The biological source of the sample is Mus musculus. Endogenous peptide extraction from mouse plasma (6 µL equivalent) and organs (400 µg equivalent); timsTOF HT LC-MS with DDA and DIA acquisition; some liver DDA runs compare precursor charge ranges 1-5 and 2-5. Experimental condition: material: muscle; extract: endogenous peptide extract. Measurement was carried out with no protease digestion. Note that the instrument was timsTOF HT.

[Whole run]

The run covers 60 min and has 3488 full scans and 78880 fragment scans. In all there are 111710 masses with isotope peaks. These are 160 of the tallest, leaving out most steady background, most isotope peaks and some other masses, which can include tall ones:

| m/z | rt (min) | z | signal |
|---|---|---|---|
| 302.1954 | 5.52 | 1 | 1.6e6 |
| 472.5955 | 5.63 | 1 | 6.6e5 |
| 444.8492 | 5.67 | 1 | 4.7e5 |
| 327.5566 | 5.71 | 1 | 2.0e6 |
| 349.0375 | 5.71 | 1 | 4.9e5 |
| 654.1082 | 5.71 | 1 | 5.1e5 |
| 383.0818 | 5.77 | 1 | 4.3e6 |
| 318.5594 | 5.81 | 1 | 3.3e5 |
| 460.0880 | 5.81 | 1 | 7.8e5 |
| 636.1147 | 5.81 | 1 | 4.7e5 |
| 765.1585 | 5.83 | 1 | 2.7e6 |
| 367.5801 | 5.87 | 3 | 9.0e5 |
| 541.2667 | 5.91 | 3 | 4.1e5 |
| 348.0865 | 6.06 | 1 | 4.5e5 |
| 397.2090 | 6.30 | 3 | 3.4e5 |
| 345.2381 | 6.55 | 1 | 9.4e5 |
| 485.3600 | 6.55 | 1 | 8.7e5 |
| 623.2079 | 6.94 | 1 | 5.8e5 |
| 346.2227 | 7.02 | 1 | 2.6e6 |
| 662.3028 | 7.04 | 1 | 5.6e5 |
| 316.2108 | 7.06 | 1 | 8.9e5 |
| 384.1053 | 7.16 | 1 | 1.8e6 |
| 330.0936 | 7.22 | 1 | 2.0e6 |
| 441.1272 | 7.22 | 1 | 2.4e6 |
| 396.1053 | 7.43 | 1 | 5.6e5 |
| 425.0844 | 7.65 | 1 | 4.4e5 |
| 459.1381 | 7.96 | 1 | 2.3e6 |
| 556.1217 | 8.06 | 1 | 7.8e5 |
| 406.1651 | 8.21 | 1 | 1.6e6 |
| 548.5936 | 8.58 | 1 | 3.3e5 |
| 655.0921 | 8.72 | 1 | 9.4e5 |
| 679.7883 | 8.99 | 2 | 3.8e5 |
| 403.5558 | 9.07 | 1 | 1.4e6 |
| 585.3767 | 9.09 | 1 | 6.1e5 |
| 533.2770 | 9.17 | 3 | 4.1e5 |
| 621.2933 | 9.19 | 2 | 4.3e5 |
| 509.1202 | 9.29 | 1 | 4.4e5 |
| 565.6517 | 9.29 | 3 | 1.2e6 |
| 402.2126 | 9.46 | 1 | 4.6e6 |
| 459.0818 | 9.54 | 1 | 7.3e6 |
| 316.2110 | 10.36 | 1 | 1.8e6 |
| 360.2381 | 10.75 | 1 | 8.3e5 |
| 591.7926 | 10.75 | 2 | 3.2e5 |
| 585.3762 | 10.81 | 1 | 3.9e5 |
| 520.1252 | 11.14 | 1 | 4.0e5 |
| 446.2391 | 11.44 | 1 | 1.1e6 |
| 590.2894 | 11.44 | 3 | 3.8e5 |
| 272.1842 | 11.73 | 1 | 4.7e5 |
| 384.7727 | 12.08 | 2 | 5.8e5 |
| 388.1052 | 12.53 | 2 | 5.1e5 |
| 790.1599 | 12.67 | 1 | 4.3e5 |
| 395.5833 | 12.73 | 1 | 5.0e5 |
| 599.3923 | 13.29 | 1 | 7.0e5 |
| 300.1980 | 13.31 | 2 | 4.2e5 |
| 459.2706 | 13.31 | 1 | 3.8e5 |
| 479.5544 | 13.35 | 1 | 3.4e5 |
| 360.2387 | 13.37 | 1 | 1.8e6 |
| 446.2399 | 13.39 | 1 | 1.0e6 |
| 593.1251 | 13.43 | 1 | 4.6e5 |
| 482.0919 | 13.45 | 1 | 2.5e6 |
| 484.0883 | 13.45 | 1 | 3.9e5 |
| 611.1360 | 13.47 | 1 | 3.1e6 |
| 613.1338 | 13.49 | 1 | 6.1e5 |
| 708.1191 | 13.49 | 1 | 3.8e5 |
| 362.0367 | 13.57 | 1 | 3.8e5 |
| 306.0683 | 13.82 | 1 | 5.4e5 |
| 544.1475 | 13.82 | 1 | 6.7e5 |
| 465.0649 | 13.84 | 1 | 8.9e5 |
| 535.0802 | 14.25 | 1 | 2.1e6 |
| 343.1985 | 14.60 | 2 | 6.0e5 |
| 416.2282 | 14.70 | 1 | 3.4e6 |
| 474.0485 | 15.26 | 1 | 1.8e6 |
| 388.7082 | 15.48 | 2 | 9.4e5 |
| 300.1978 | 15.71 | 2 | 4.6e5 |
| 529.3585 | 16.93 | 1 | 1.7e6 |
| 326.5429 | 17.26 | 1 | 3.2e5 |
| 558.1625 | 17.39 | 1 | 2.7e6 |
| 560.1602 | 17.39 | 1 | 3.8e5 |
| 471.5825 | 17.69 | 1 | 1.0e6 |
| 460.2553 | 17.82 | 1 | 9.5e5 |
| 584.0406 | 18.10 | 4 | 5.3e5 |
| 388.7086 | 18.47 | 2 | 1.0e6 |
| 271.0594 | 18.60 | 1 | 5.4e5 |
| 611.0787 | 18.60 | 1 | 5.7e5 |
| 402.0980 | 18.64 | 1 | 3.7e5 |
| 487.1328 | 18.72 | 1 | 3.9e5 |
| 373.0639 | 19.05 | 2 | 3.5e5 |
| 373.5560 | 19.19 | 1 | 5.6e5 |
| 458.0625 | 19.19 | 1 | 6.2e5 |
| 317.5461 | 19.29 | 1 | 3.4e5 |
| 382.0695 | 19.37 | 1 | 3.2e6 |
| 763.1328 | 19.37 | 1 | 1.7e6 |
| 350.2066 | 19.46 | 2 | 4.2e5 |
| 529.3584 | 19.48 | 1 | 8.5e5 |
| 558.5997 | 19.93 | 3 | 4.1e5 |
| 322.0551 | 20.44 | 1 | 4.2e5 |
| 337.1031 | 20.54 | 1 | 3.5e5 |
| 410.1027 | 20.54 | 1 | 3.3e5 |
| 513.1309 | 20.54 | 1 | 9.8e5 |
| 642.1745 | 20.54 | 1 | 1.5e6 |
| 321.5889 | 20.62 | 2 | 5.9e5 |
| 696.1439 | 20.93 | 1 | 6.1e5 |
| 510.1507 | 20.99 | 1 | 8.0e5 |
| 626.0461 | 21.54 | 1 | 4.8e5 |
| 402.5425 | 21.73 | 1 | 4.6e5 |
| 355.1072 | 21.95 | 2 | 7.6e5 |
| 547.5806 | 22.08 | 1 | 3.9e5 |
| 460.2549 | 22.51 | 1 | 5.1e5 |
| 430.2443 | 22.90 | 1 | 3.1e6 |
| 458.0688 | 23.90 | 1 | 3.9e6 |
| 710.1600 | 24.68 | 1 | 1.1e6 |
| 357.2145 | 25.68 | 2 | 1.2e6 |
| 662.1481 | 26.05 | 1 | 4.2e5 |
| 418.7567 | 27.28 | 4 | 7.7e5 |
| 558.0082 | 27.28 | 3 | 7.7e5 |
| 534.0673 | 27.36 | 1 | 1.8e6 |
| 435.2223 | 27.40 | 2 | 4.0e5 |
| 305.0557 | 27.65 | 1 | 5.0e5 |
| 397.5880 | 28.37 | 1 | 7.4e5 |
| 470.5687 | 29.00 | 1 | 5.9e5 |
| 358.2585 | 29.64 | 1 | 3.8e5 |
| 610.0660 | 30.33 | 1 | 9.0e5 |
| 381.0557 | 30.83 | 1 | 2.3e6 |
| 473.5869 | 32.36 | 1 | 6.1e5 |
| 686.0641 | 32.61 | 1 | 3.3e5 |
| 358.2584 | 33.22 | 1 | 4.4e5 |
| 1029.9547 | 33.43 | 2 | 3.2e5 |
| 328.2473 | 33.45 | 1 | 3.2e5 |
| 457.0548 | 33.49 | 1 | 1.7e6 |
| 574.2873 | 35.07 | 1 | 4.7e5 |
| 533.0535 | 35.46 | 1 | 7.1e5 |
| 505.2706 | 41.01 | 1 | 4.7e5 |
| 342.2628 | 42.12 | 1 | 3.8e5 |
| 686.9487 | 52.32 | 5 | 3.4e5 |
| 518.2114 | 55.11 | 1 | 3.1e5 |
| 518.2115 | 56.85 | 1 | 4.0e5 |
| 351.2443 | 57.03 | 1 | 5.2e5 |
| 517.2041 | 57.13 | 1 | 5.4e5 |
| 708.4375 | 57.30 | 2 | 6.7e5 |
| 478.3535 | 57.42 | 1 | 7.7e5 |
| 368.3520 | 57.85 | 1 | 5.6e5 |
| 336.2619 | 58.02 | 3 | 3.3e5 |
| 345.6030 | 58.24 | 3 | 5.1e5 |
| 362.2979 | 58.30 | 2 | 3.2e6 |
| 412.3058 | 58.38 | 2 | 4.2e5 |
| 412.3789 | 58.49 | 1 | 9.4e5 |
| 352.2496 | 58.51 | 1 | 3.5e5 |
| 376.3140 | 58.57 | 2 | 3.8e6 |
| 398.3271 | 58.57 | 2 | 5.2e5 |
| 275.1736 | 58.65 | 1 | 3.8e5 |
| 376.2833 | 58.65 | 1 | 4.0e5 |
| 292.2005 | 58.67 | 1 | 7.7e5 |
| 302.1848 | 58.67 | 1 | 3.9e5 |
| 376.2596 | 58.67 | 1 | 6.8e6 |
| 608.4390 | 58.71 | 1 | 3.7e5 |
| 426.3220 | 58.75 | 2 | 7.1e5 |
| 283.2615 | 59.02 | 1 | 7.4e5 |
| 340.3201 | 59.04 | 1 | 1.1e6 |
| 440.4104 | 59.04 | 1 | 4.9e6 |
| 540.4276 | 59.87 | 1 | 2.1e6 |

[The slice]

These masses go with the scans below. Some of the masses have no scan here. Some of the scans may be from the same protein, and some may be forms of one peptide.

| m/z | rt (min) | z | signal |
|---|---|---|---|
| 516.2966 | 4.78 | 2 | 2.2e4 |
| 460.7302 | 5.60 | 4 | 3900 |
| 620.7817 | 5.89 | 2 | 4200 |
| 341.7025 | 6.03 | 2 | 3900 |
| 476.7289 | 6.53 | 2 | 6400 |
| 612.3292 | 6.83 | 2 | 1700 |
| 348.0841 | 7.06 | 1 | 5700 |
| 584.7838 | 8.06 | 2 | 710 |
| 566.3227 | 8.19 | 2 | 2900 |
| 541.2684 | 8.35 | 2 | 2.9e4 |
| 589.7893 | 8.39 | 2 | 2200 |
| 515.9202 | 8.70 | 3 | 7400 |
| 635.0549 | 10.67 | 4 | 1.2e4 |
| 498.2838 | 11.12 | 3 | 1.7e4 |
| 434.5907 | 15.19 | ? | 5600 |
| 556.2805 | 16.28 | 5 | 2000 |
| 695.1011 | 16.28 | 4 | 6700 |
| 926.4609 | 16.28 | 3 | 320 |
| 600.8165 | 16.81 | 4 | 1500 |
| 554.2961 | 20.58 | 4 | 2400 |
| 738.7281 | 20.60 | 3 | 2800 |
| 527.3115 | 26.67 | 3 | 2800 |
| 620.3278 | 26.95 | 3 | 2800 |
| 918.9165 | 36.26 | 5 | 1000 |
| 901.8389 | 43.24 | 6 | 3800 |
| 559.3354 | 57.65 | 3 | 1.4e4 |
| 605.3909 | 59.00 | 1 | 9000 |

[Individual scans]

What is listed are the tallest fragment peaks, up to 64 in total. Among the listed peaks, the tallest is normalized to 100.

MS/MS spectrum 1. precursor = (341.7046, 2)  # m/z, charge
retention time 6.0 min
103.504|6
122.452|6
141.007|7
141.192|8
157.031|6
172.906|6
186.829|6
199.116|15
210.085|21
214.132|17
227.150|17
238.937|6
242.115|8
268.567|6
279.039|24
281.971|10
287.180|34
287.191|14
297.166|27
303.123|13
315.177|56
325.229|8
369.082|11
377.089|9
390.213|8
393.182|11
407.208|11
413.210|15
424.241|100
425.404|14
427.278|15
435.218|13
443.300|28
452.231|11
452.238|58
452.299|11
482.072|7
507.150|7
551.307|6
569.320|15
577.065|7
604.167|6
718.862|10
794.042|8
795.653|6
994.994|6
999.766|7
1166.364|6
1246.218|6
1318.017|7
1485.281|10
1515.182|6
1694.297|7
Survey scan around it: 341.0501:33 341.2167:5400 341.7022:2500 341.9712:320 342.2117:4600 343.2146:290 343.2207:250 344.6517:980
Candidate sequences: no peptide assigned

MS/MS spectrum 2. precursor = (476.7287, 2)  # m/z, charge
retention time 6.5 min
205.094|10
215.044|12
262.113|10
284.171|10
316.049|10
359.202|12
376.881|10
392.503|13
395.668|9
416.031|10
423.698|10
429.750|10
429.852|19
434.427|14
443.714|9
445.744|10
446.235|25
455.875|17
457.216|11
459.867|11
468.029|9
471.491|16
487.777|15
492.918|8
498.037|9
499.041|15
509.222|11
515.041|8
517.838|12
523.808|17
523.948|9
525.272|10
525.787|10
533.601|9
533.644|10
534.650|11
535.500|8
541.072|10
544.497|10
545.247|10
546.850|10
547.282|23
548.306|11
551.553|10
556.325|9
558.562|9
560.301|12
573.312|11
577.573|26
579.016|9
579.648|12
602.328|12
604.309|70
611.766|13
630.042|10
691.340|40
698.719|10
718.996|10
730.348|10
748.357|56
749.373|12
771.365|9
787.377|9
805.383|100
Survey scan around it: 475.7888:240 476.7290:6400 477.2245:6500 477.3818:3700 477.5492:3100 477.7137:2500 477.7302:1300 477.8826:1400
Candidate sequences:
- FGGSGTSSRP, 99%
From: Vimentin (Vim, P20152)
Matched peaks: 805.383 y9, 604.309 y6, 748.357 y8, 691.340 y7, 446.235 y4, 547.282 y5, 359.202 y3, 205.094 b2, 730.348 y8-H2O, 787.377 y9-H2O

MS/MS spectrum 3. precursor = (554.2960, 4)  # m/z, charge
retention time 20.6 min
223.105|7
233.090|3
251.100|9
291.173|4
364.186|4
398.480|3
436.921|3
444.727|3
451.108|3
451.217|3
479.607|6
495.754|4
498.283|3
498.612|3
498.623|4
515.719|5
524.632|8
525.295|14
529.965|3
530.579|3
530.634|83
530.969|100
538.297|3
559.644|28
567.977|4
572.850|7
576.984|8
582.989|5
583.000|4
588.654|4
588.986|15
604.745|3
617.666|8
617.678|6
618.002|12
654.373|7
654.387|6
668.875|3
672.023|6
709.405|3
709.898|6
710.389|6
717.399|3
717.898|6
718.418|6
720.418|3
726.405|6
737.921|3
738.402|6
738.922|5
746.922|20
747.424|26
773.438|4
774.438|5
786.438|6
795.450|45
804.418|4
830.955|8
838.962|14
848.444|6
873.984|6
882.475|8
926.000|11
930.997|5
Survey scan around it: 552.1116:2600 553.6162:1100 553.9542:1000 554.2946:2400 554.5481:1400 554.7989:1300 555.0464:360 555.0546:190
Candidate sequences:
- SLYSSSPGGAYVTRSSAVRLR, 90%
From: Vimentin (Vim, P20152)
Matched peaks: 530.969 y15+++ M+1, 530.634 y15+++, 795.450 y15++, 559.644 y16+++, 747.424 y14++ M+1, 746.922 y14++, 838.962 y16++, 618.002 y18+++ M+1, 926.000 y18++, 251.100 internal-YS, 882.475 y17++, 617.666 y18+++, 572.850 y10++, 738.402 y14-NH3++, 672.023 y19+++, 786.438 y15-H2O++, 709.898 y13-NH3++, 654.387 y11++, 718.418 y13++, 588.654 y17+++, 364.186 b3, 233.090 internal-YS-H2O, 737.921 y14-H2O++, 498.283 y14+++, 709.405 y13-H2O++, 451.217 b4

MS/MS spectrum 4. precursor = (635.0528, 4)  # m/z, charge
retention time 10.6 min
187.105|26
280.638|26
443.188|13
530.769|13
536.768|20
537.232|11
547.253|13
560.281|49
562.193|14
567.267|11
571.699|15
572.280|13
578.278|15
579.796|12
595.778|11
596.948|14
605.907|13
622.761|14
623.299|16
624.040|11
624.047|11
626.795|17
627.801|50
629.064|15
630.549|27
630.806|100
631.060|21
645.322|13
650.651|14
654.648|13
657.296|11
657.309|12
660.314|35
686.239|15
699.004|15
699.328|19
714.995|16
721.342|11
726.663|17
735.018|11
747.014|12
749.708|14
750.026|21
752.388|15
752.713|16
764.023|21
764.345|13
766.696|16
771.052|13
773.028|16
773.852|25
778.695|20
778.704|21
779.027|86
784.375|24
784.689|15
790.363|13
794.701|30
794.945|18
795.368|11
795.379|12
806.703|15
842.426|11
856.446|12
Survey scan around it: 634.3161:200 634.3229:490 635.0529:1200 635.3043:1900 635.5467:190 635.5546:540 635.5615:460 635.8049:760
Candidate sequences:
- SVSSSSYRRMFGGSGTSSRPSSNR, 60%
From: Vimentin (Vim, P20152), if the peptide is right
Matched peaks: 630.806 precursor-NH3++++, 560.281 y5, 630.549 precursor-H2O++++, 187.105 b2, 280.638 y5++, 773.852 b15++, 784.375 y22+++, 631.060 precursor-NH3++++ M+1, 764.345 y15++, 721.342 b21+++

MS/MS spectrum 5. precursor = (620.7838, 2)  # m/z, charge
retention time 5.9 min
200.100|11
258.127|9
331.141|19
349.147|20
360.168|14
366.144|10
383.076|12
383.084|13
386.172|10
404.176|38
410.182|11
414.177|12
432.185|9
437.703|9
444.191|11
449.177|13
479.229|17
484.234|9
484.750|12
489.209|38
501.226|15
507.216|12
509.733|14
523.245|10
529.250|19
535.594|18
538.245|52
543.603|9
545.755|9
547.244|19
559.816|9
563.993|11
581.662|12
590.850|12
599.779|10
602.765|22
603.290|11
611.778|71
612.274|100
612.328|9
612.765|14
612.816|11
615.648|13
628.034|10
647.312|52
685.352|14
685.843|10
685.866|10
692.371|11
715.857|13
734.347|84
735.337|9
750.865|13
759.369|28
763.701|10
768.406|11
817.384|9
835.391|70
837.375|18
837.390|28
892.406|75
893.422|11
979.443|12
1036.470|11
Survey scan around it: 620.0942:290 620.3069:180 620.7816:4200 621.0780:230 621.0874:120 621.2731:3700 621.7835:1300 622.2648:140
Compared with scan 2, this peptide measures about 288.11 Da heavier. Shifted by that mass: that scan's y3 to 647.312 (y6 here), y4 to 734.347 (y7 here), y5 to 835.391 (y8 here), y6 to 892.406 (y9 here), y7 to 979.443 (y10 here).
Candidate sequences:
- FGGSGTSSRPSSN, 99%
From: Vimentin (Vim, P20152)
Matched peaks: 612.274 precursor-NH3++, 734.347 y7, 892.406 y9, 611.778 precursor-H2O++, 835.391 y8, 538.245 y12-H2O++, 647.312 y6, 404.176 y4, 489.209 b6-H2O, 837.390 b9, 349.147 b4, 331.141 b4-H2O, 547.244 y12++, 509.733 y11-H2O++, 979.443 y10, 507.216 b6, 1036.470 y11, 386.172 y4-H2O, 545.755 b12-H2O++, 437.703 y9-H2O++, 817.384 y8-H2O

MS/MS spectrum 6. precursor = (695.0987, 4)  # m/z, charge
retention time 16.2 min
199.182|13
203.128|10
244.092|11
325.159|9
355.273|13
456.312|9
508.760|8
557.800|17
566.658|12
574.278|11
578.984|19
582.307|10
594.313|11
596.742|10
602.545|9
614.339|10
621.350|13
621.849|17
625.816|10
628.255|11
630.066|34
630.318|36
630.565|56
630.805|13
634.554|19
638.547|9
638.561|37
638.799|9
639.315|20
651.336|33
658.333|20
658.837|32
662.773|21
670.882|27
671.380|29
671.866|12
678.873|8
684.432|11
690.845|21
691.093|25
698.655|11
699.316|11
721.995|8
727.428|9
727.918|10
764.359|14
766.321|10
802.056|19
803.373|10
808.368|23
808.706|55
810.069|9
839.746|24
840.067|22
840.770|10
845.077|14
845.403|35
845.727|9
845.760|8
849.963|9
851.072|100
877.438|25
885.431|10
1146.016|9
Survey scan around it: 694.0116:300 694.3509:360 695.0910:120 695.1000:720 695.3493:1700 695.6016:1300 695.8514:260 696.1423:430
Candidate sequences:
- LIKTVETRDGQVINETSQHHDDLE, 90%
From: Vimentin (Vim, P20152)
Matched peaks: 851.072 y22+++, 808.706 y21+++ M+1, 671.380 b12++ M+1, 670.882 b12++, 877.438 b23+++, 691.093 precursor-NH3++++ M+1, 839.746 b22+++, 808.368 y21+++, 690.845 precursor-NH3++++, 662.773 y11++, 621.849 b11++ M+1, 355.273 b3, 199.182 a2, 621.350 b11++, 684.432 b6, 628.255 y5, 698.655 y18+++, 596.742 y10-H2O++, 727.428 b13++, 456.312 b4

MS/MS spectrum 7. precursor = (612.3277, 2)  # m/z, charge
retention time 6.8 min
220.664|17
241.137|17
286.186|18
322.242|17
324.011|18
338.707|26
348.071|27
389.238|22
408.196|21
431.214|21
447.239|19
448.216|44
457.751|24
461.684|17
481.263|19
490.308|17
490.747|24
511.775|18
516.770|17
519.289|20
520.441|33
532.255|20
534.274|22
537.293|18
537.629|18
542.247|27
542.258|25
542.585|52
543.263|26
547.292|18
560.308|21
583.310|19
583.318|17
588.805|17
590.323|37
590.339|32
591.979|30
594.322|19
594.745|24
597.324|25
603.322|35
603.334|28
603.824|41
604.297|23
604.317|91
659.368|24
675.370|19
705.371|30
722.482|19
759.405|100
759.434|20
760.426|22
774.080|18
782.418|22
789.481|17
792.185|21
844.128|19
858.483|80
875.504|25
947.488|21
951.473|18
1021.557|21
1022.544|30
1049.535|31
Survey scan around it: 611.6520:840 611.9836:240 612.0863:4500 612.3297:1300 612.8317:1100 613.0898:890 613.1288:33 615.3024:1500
Candidate sequences:
- GGAYVTRSSAVR, 65%
From: Vimentin (Vim, P20152), if the peptide is right
Matched peaks: 759.405 y7-NH3, 858.483 y8-NH3, 448.216 b5, 603.824 precursor-NH3++, 603.322 precursor-H2O++, 1049.535 b11, 705.371 b7, 875.504 y8, 431.214 b9-H2O++, 1021.557 y9-NH3, 519.289 y5

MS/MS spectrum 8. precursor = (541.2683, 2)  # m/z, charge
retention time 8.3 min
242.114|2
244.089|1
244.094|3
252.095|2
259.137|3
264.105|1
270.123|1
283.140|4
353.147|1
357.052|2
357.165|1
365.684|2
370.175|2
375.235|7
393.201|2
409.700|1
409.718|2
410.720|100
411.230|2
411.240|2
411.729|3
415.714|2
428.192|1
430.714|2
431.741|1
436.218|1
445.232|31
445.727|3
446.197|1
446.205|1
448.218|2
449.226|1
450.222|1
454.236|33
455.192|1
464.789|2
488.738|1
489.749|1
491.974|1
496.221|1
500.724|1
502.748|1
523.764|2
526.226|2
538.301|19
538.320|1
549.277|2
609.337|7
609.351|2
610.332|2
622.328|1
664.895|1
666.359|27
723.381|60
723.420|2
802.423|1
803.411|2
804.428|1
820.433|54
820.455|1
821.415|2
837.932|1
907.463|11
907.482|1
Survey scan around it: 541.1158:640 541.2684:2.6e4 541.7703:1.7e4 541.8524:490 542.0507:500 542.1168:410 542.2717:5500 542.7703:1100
Candidate sequences:
- SSSPGGAYVTR, 99%
From: Vimentin (Vim, P20152)
Matched peaks: 410.720 y8++, 723.381 y7, 820.433 y8, 454.236 y9++, 445.232 y9-H2O++, 666.359 y6, 538.301 y4, 907.463 y9, 609.337 y5, 375.235 y3, 283.140 internal-PGGA, 445.727 y9-NH3++, 244.094 b3-H2O, 259.137 y2-NH3, 242.114 internal-SPG, 526.226 b7-H2O, 803.411 y8-NH3, 446.205 internal-PGGAY, 455.192 b6-H2O, 802.423 y8-H2O

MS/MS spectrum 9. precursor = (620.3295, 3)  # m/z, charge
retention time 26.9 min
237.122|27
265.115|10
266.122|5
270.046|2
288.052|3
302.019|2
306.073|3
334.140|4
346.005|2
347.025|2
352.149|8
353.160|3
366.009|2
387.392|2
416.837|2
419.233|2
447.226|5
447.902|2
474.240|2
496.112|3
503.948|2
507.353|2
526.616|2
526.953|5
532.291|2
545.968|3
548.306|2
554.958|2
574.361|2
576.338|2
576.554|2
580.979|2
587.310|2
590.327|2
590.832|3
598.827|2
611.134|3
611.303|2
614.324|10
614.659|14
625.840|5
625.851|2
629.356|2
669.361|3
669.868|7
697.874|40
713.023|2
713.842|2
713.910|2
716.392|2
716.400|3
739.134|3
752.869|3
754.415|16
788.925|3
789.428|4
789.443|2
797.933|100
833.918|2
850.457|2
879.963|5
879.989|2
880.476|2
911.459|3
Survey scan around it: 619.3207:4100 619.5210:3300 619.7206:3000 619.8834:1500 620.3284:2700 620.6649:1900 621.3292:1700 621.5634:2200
Candidate sequences:
- TYSLGSALRPSTSRSLY, 90%
From: Vimentin (Vim, P20152)
Matched peaks: 797.933 y15++, 697.874 y13++, 237.122 a2, 754.415 y14++, 614.659 precursor-NH3+++, 614.324 precursor-H2O+++, 265.115 b2, 352.149 b3, 447.226 b4-H2O, 334.140 b3-H2O, 789.428 y15-NH3++, 788.925 y15-H2O++, 669.361 y12++, 590.832 y10++ M+1, 625.851 y11++, 590.327 y10++, 532.291 y15+++

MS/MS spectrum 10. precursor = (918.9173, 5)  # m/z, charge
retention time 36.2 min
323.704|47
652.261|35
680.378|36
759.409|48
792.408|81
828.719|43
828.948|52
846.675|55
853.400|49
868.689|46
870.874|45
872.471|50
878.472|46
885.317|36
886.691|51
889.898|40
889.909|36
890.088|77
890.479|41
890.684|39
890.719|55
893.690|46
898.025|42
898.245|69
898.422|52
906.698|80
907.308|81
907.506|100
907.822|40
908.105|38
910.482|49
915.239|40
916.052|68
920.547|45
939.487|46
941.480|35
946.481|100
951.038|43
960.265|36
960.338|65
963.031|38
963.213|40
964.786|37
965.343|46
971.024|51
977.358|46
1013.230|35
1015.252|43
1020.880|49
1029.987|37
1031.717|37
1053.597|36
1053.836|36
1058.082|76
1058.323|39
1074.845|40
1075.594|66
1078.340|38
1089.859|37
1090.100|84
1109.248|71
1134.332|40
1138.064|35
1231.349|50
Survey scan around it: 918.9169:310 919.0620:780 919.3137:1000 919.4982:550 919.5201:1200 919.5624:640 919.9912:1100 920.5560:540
Candidate sequences: no reliable match

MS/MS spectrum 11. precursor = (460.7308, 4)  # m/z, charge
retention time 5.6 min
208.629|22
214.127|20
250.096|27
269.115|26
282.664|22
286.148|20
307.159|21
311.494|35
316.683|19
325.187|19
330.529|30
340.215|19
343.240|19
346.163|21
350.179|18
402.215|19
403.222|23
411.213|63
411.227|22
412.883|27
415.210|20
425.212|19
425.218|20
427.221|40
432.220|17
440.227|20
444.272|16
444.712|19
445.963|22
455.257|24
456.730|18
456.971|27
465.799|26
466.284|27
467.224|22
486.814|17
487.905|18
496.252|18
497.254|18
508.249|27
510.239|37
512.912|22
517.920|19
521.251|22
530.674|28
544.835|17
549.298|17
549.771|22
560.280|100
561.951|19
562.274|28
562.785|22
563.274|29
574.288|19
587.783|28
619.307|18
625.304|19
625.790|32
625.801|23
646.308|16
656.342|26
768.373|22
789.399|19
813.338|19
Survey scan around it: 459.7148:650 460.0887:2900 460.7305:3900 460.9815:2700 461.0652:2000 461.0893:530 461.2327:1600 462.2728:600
Candidate sequences:
- RRMFGGSGTSSRPSSNR, 90%
From: Vimentin (Vim, P20152)
Matched peaks: 560.280 y5, 427.221 b3-NH3, 510.239 b10-H2O++, 587.783 y12-H2O++, 625.801 y13++ M+1, 467.224 b9-NH3++, 561.951 y16+++, 574.288 b4-NH3, 425.212 b8++, 402.215 y7++, 517.920 b15+++, 625.304 y13++, 350.179 y10+++, 496.252 y9++, 432.220 internal-TSSR

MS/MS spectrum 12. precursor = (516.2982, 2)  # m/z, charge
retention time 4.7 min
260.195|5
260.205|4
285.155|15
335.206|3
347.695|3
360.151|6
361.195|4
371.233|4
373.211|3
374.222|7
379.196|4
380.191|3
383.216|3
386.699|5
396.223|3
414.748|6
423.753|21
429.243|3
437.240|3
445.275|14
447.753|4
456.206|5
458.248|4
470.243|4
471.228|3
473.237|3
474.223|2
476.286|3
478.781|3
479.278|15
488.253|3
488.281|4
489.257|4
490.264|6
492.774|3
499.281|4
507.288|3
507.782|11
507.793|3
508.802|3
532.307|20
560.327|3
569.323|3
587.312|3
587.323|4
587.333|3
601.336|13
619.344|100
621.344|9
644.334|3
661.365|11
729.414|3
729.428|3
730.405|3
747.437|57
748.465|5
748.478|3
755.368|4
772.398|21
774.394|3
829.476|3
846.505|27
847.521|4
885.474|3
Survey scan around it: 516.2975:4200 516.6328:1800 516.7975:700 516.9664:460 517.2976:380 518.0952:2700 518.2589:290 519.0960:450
Candidate sequences: not identified

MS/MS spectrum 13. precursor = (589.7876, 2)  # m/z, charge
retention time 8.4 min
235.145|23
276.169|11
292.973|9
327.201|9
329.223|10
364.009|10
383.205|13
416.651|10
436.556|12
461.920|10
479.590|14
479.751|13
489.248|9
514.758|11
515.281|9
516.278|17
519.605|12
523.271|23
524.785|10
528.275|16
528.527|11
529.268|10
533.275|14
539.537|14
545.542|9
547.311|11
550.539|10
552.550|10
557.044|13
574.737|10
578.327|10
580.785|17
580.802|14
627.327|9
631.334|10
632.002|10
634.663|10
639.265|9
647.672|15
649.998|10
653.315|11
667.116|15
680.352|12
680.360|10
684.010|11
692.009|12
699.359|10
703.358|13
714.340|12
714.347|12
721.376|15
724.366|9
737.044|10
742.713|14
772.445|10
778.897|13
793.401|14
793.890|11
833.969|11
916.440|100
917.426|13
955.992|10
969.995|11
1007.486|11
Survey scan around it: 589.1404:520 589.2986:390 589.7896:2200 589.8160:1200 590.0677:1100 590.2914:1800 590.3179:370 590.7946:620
Candidate sequences:
- YVTTSTRTYS, 55%
From: Vimentin (Vim, P20152), if the peptide is right
Matched peaks: 916.440 y8, 235.145 a2, 580.785 precursor-H2O++, 714.340 y6, 653.315 b6

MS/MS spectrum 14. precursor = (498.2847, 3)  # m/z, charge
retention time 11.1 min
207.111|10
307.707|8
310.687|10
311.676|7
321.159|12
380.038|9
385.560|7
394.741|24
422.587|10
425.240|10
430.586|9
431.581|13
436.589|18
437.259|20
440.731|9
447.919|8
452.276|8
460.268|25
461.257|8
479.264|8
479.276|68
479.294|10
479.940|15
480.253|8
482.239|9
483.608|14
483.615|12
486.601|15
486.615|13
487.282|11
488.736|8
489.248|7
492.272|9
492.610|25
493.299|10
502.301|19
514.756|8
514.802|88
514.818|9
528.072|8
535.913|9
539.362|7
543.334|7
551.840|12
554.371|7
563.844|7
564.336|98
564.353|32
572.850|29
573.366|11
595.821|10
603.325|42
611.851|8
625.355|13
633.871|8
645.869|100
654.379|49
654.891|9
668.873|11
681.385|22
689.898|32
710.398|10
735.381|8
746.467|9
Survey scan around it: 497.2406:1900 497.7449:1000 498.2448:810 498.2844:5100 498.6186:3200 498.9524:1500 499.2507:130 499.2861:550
Candidate sequences:
- GGAYVTRSSAVRLR, 90%
From: Vimentin (Vim, P20152)
Matched peaks: 645.869 y11-NH3++, 564.336 y10-NH3++, 514.802 y9-NH3++, 479.276 y13+++, 654.379 y11++, 603.325 b12++, 689.898 y12++, 572.850 y10++, 492.610 precursor-NH3+++, 460.268 y12+++, 394.741 y7++, 681.385 y12-NH3++, 436.589 y11+++, 307.707 y5++, 563.844 y10-H2O++

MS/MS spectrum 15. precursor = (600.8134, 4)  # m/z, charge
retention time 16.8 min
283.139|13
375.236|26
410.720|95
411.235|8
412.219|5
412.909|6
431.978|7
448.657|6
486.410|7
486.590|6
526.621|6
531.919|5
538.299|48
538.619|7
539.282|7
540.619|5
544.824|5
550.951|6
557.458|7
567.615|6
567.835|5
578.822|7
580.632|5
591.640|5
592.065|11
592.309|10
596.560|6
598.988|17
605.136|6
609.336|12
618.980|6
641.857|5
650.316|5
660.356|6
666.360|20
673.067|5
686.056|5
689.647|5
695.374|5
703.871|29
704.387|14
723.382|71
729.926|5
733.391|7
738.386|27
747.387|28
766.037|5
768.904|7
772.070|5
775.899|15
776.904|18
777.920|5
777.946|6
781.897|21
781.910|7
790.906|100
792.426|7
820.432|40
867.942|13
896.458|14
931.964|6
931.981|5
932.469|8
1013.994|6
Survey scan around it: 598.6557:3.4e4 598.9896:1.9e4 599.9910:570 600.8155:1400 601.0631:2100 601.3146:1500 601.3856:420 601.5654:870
Compared with scan 8, this peptide measures about 1318.70 Da heavier. The peaks in common include scan 8's y3, y4, y5, y6, y7, y8 and y8++.
Candidate sequences:
- SALRPSTSRSLYSSSPGGAYVTR, 90%
From: Vimentin (Vim, P20152)
Matched peaks: 790.906 b15++, 410.720 y8++, 723.382 y7, 538.299 y4, 820.432 y8, 703.871 b13++, 747.387 b14++, 738.386 b14-H2O++, 375.236 y3, 781.897 b15-H2O++, 666.360 y6, 896.458 b18++, 867.942 b17++, 283.139 internal-PGGA, 609.336 y5, 592.309 y5-NH3, 932.469 b19++ M+1, 411.235 b4-NH3, 578.822 b11++, 660.356 b12++, 931.964 b19++, 596.560 precursor-NH3++++

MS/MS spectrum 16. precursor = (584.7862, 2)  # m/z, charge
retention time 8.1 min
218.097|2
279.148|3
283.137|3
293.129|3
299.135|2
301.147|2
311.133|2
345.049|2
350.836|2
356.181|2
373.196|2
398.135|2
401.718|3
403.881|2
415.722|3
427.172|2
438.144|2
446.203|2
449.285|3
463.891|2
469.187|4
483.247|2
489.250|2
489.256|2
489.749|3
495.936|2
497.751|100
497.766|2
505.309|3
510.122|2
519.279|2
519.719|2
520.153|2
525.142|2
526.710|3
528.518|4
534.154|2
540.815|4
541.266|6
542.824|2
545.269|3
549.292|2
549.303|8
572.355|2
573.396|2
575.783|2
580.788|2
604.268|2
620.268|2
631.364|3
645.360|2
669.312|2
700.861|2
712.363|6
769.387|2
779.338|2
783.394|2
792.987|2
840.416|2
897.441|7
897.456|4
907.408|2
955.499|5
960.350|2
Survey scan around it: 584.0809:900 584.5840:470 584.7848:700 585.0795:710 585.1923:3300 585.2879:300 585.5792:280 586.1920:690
Candidate sequences:
- SSPGGAYVTRSS, 99%
From: Vimentin (Vim, P20152)
Matched peaks: 497.751 y10++, 549.303 y5, 897.441 y9, 541.266 y11++, 712.363 y6, 545.269 internal-PGGAYV, 840.416 y8, 446.203 internal-PGGAY, 620.268 b7, 783.394 y7, 299.135 internal-SPGG, 311.133 b4-H2O, 575.783 precursor-H2O++

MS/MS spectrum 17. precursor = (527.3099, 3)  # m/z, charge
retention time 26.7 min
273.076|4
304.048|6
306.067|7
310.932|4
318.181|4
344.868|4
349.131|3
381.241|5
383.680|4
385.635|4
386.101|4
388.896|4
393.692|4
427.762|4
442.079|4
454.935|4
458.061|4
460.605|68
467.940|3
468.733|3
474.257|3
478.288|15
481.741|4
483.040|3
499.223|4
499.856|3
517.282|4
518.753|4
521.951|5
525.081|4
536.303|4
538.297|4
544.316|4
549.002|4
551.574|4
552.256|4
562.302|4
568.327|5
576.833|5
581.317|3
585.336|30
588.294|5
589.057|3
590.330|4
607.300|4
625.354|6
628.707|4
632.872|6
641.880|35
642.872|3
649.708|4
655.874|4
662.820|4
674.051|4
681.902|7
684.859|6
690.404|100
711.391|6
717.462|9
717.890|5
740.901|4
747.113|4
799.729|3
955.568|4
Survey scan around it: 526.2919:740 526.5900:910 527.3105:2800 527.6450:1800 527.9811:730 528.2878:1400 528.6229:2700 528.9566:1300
Candidate sequences:
- SLPLVDTHSKRTLL, 90%
From: Vimentin (Vim, P20152)
Matched peaks: 690.404 y12++, 460.605 y12+++, 641.880 y11++, 585.336 y10++, 478.288 y8++, 717.462 y6, 625.354 b6, 632.872 y11-H2O++, 955.568 y8, 427.762 y7++

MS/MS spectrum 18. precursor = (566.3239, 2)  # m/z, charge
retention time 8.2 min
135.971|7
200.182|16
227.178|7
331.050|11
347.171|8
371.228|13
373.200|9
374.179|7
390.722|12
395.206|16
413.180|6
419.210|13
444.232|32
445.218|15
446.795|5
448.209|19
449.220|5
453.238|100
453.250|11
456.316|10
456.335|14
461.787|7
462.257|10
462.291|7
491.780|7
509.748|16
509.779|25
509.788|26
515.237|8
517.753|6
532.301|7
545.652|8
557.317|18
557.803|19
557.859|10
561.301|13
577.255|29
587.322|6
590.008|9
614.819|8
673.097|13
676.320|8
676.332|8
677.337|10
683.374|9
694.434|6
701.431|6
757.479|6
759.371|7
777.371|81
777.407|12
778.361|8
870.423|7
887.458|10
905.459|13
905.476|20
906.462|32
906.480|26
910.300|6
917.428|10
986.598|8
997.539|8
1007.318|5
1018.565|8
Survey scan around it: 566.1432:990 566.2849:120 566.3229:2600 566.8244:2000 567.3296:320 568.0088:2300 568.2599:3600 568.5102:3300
Candidate sequences:
- LIKTVETRDG, 99%
From: Vimentin (Vim, P20152)
Matched peaks: 453.238 y8++, 777.371 y7, 444.232 y8-H2O++, 577.255 y5, 509.779 y9++, 905.476 y8, 448.209 y4, 557.803 precursor-NH3++, 557.317 precursor-H2O++, 456.316 b4, 887.458 y8-H2O, 676.320 y6, 1018.565 y9, 347.171 y3, 227.178 b2, 462.291 b8-H2O++, 759.371 y7-H2O

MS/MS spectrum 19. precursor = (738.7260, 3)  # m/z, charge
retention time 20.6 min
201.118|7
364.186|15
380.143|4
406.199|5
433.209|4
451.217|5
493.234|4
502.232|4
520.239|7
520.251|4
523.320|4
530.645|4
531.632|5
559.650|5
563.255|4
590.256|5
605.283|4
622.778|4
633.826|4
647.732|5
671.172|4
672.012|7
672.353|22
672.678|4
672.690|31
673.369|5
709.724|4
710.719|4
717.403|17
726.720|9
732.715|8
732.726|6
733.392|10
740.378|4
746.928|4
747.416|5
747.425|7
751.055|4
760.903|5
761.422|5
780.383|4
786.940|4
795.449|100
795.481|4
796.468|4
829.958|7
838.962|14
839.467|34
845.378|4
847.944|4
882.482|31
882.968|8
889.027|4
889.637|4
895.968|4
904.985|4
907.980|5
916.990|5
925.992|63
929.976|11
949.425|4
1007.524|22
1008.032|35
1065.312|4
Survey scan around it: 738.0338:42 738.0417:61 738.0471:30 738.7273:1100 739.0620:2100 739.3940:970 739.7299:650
The same neutral mass as scan 3, in a different charge state and at about the same time. Recurring here: scan 3's b3, b4, y14++, y15++, y16++, y17++ and y18++.
Candidate sequences:
- SLYSSSPGGAYVTRSSAVRLR, 90%
From: Vimentin (Vim, P20152)
Matched peaks: 795.449 y15++, 925.992 y18++, 1008.032 y19++ M+1, 882.482 y17++, 1007.524 y19++, 364.186 b3, 838.962 y16++, 520.239 b5-H2O, 829.958 y16-H2O++, 747.425 y14++ M+1, 732.726 precursor-H2O+++, 451.217 b4, 916.990 y18-H2O++, 786.940 y15-NH3++, 433.209 b4-H2O, 746.928 y14++, 523.320 y9++

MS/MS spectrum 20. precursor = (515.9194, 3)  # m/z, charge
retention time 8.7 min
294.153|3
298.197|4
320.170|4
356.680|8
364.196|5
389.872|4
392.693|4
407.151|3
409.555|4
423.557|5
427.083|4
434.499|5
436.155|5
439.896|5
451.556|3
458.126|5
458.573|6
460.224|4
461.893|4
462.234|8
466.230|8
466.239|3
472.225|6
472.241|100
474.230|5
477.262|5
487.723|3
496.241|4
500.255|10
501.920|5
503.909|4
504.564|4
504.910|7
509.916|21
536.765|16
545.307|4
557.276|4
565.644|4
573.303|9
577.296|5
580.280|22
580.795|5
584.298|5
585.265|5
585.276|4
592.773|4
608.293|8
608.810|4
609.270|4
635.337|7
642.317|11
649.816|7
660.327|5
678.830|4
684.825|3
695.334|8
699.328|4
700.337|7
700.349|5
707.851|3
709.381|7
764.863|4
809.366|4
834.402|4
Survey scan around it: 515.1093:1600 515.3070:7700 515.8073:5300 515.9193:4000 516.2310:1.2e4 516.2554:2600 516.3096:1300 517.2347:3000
Candidate sequences:
- [Acetyl]-STRSVSSSSYRRM, 90%
From: Vimentin (Vim, P20152)
Matched peaks: 580.280 y10++, 509.916 precursor-H2O+++, 536.765 y9++, 642.317 b6-H2O, 573.303 b5, 608.293 y4-NH3, 356.680 y5++, 695.334 y5-NH3, 649.816 y11-NH3++, 700.337 y12-NH3++, 474.230 b4, 660.327 b6, 545.307 a5, 834.402 b8

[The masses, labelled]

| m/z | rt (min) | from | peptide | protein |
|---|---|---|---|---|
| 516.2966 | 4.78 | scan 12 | not assigned | - |
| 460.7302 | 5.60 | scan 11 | RRMFGGSGTSSRPSSNR | Vim |
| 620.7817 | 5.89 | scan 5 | FGGSGTSSRPSSN | Vim |
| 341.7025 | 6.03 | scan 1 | not assigned | - |
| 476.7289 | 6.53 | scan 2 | FGGSGTSSRP | Vim |
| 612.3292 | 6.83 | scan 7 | GGAYVTRSSAVR (uncertain) | Vim, if the peptide is right |
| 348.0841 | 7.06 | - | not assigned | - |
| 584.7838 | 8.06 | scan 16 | SSPGGAYVTRSS | Vim |
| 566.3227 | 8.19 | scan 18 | LIKTVETRDG | Vim |
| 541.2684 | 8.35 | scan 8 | SSSPGGAYVTR | Vim |
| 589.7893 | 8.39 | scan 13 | YVTTSTRTYS (uncertain) | Vim, if the peptide is right |
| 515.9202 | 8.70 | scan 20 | [Acetyl]-STRSVSSSSYRRM | Vim |
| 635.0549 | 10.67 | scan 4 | SVSSSSYRRMFGGSGTSSRPSSNR (uncertain) | Vim, if the peptide is right |
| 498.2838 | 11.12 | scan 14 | GGAYVTRSSAVRLR | Vim |
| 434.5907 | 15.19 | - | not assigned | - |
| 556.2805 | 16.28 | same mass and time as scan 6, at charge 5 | LIKTVETRDGQVINETSQHHDDLE | Vim |
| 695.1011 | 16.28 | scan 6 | LIKTVETRDGQVINETSQHHDDLE | Vim |
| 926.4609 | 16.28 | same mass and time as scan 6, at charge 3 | LIKTVETRDGQVINETSQHHDDLE | Vim |
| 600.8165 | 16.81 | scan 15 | SALRPSTSRSLYSSSPGGAYVTR | Vim |
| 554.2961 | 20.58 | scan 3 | SLYSSSPGGAYVTRSSAVRLR | Vim |
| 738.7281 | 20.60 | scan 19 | SLYSSSPGGAYVTRSSAVRLR | Vim |
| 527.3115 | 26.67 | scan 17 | SLPLVDTHSKRTLL | Vim |
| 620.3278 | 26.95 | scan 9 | TYSLGSALRPSTSRSLY | Vim |
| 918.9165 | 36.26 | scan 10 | not assigned | - |
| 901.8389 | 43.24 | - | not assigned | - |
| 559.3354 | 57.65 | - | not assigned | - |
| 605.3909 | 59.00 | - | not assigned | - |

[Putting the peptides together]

- Scans 2, 3, 5, 6, 8, 9, 11, 14, 15, 16, 17, 18, 19 and 20: 13 peptides of Vimentin (Vim, P20152). These scans cover residues 2-28, 37-71 and 430-466 of its 466 residues. Scans 4, 7 and 13 may belong here too.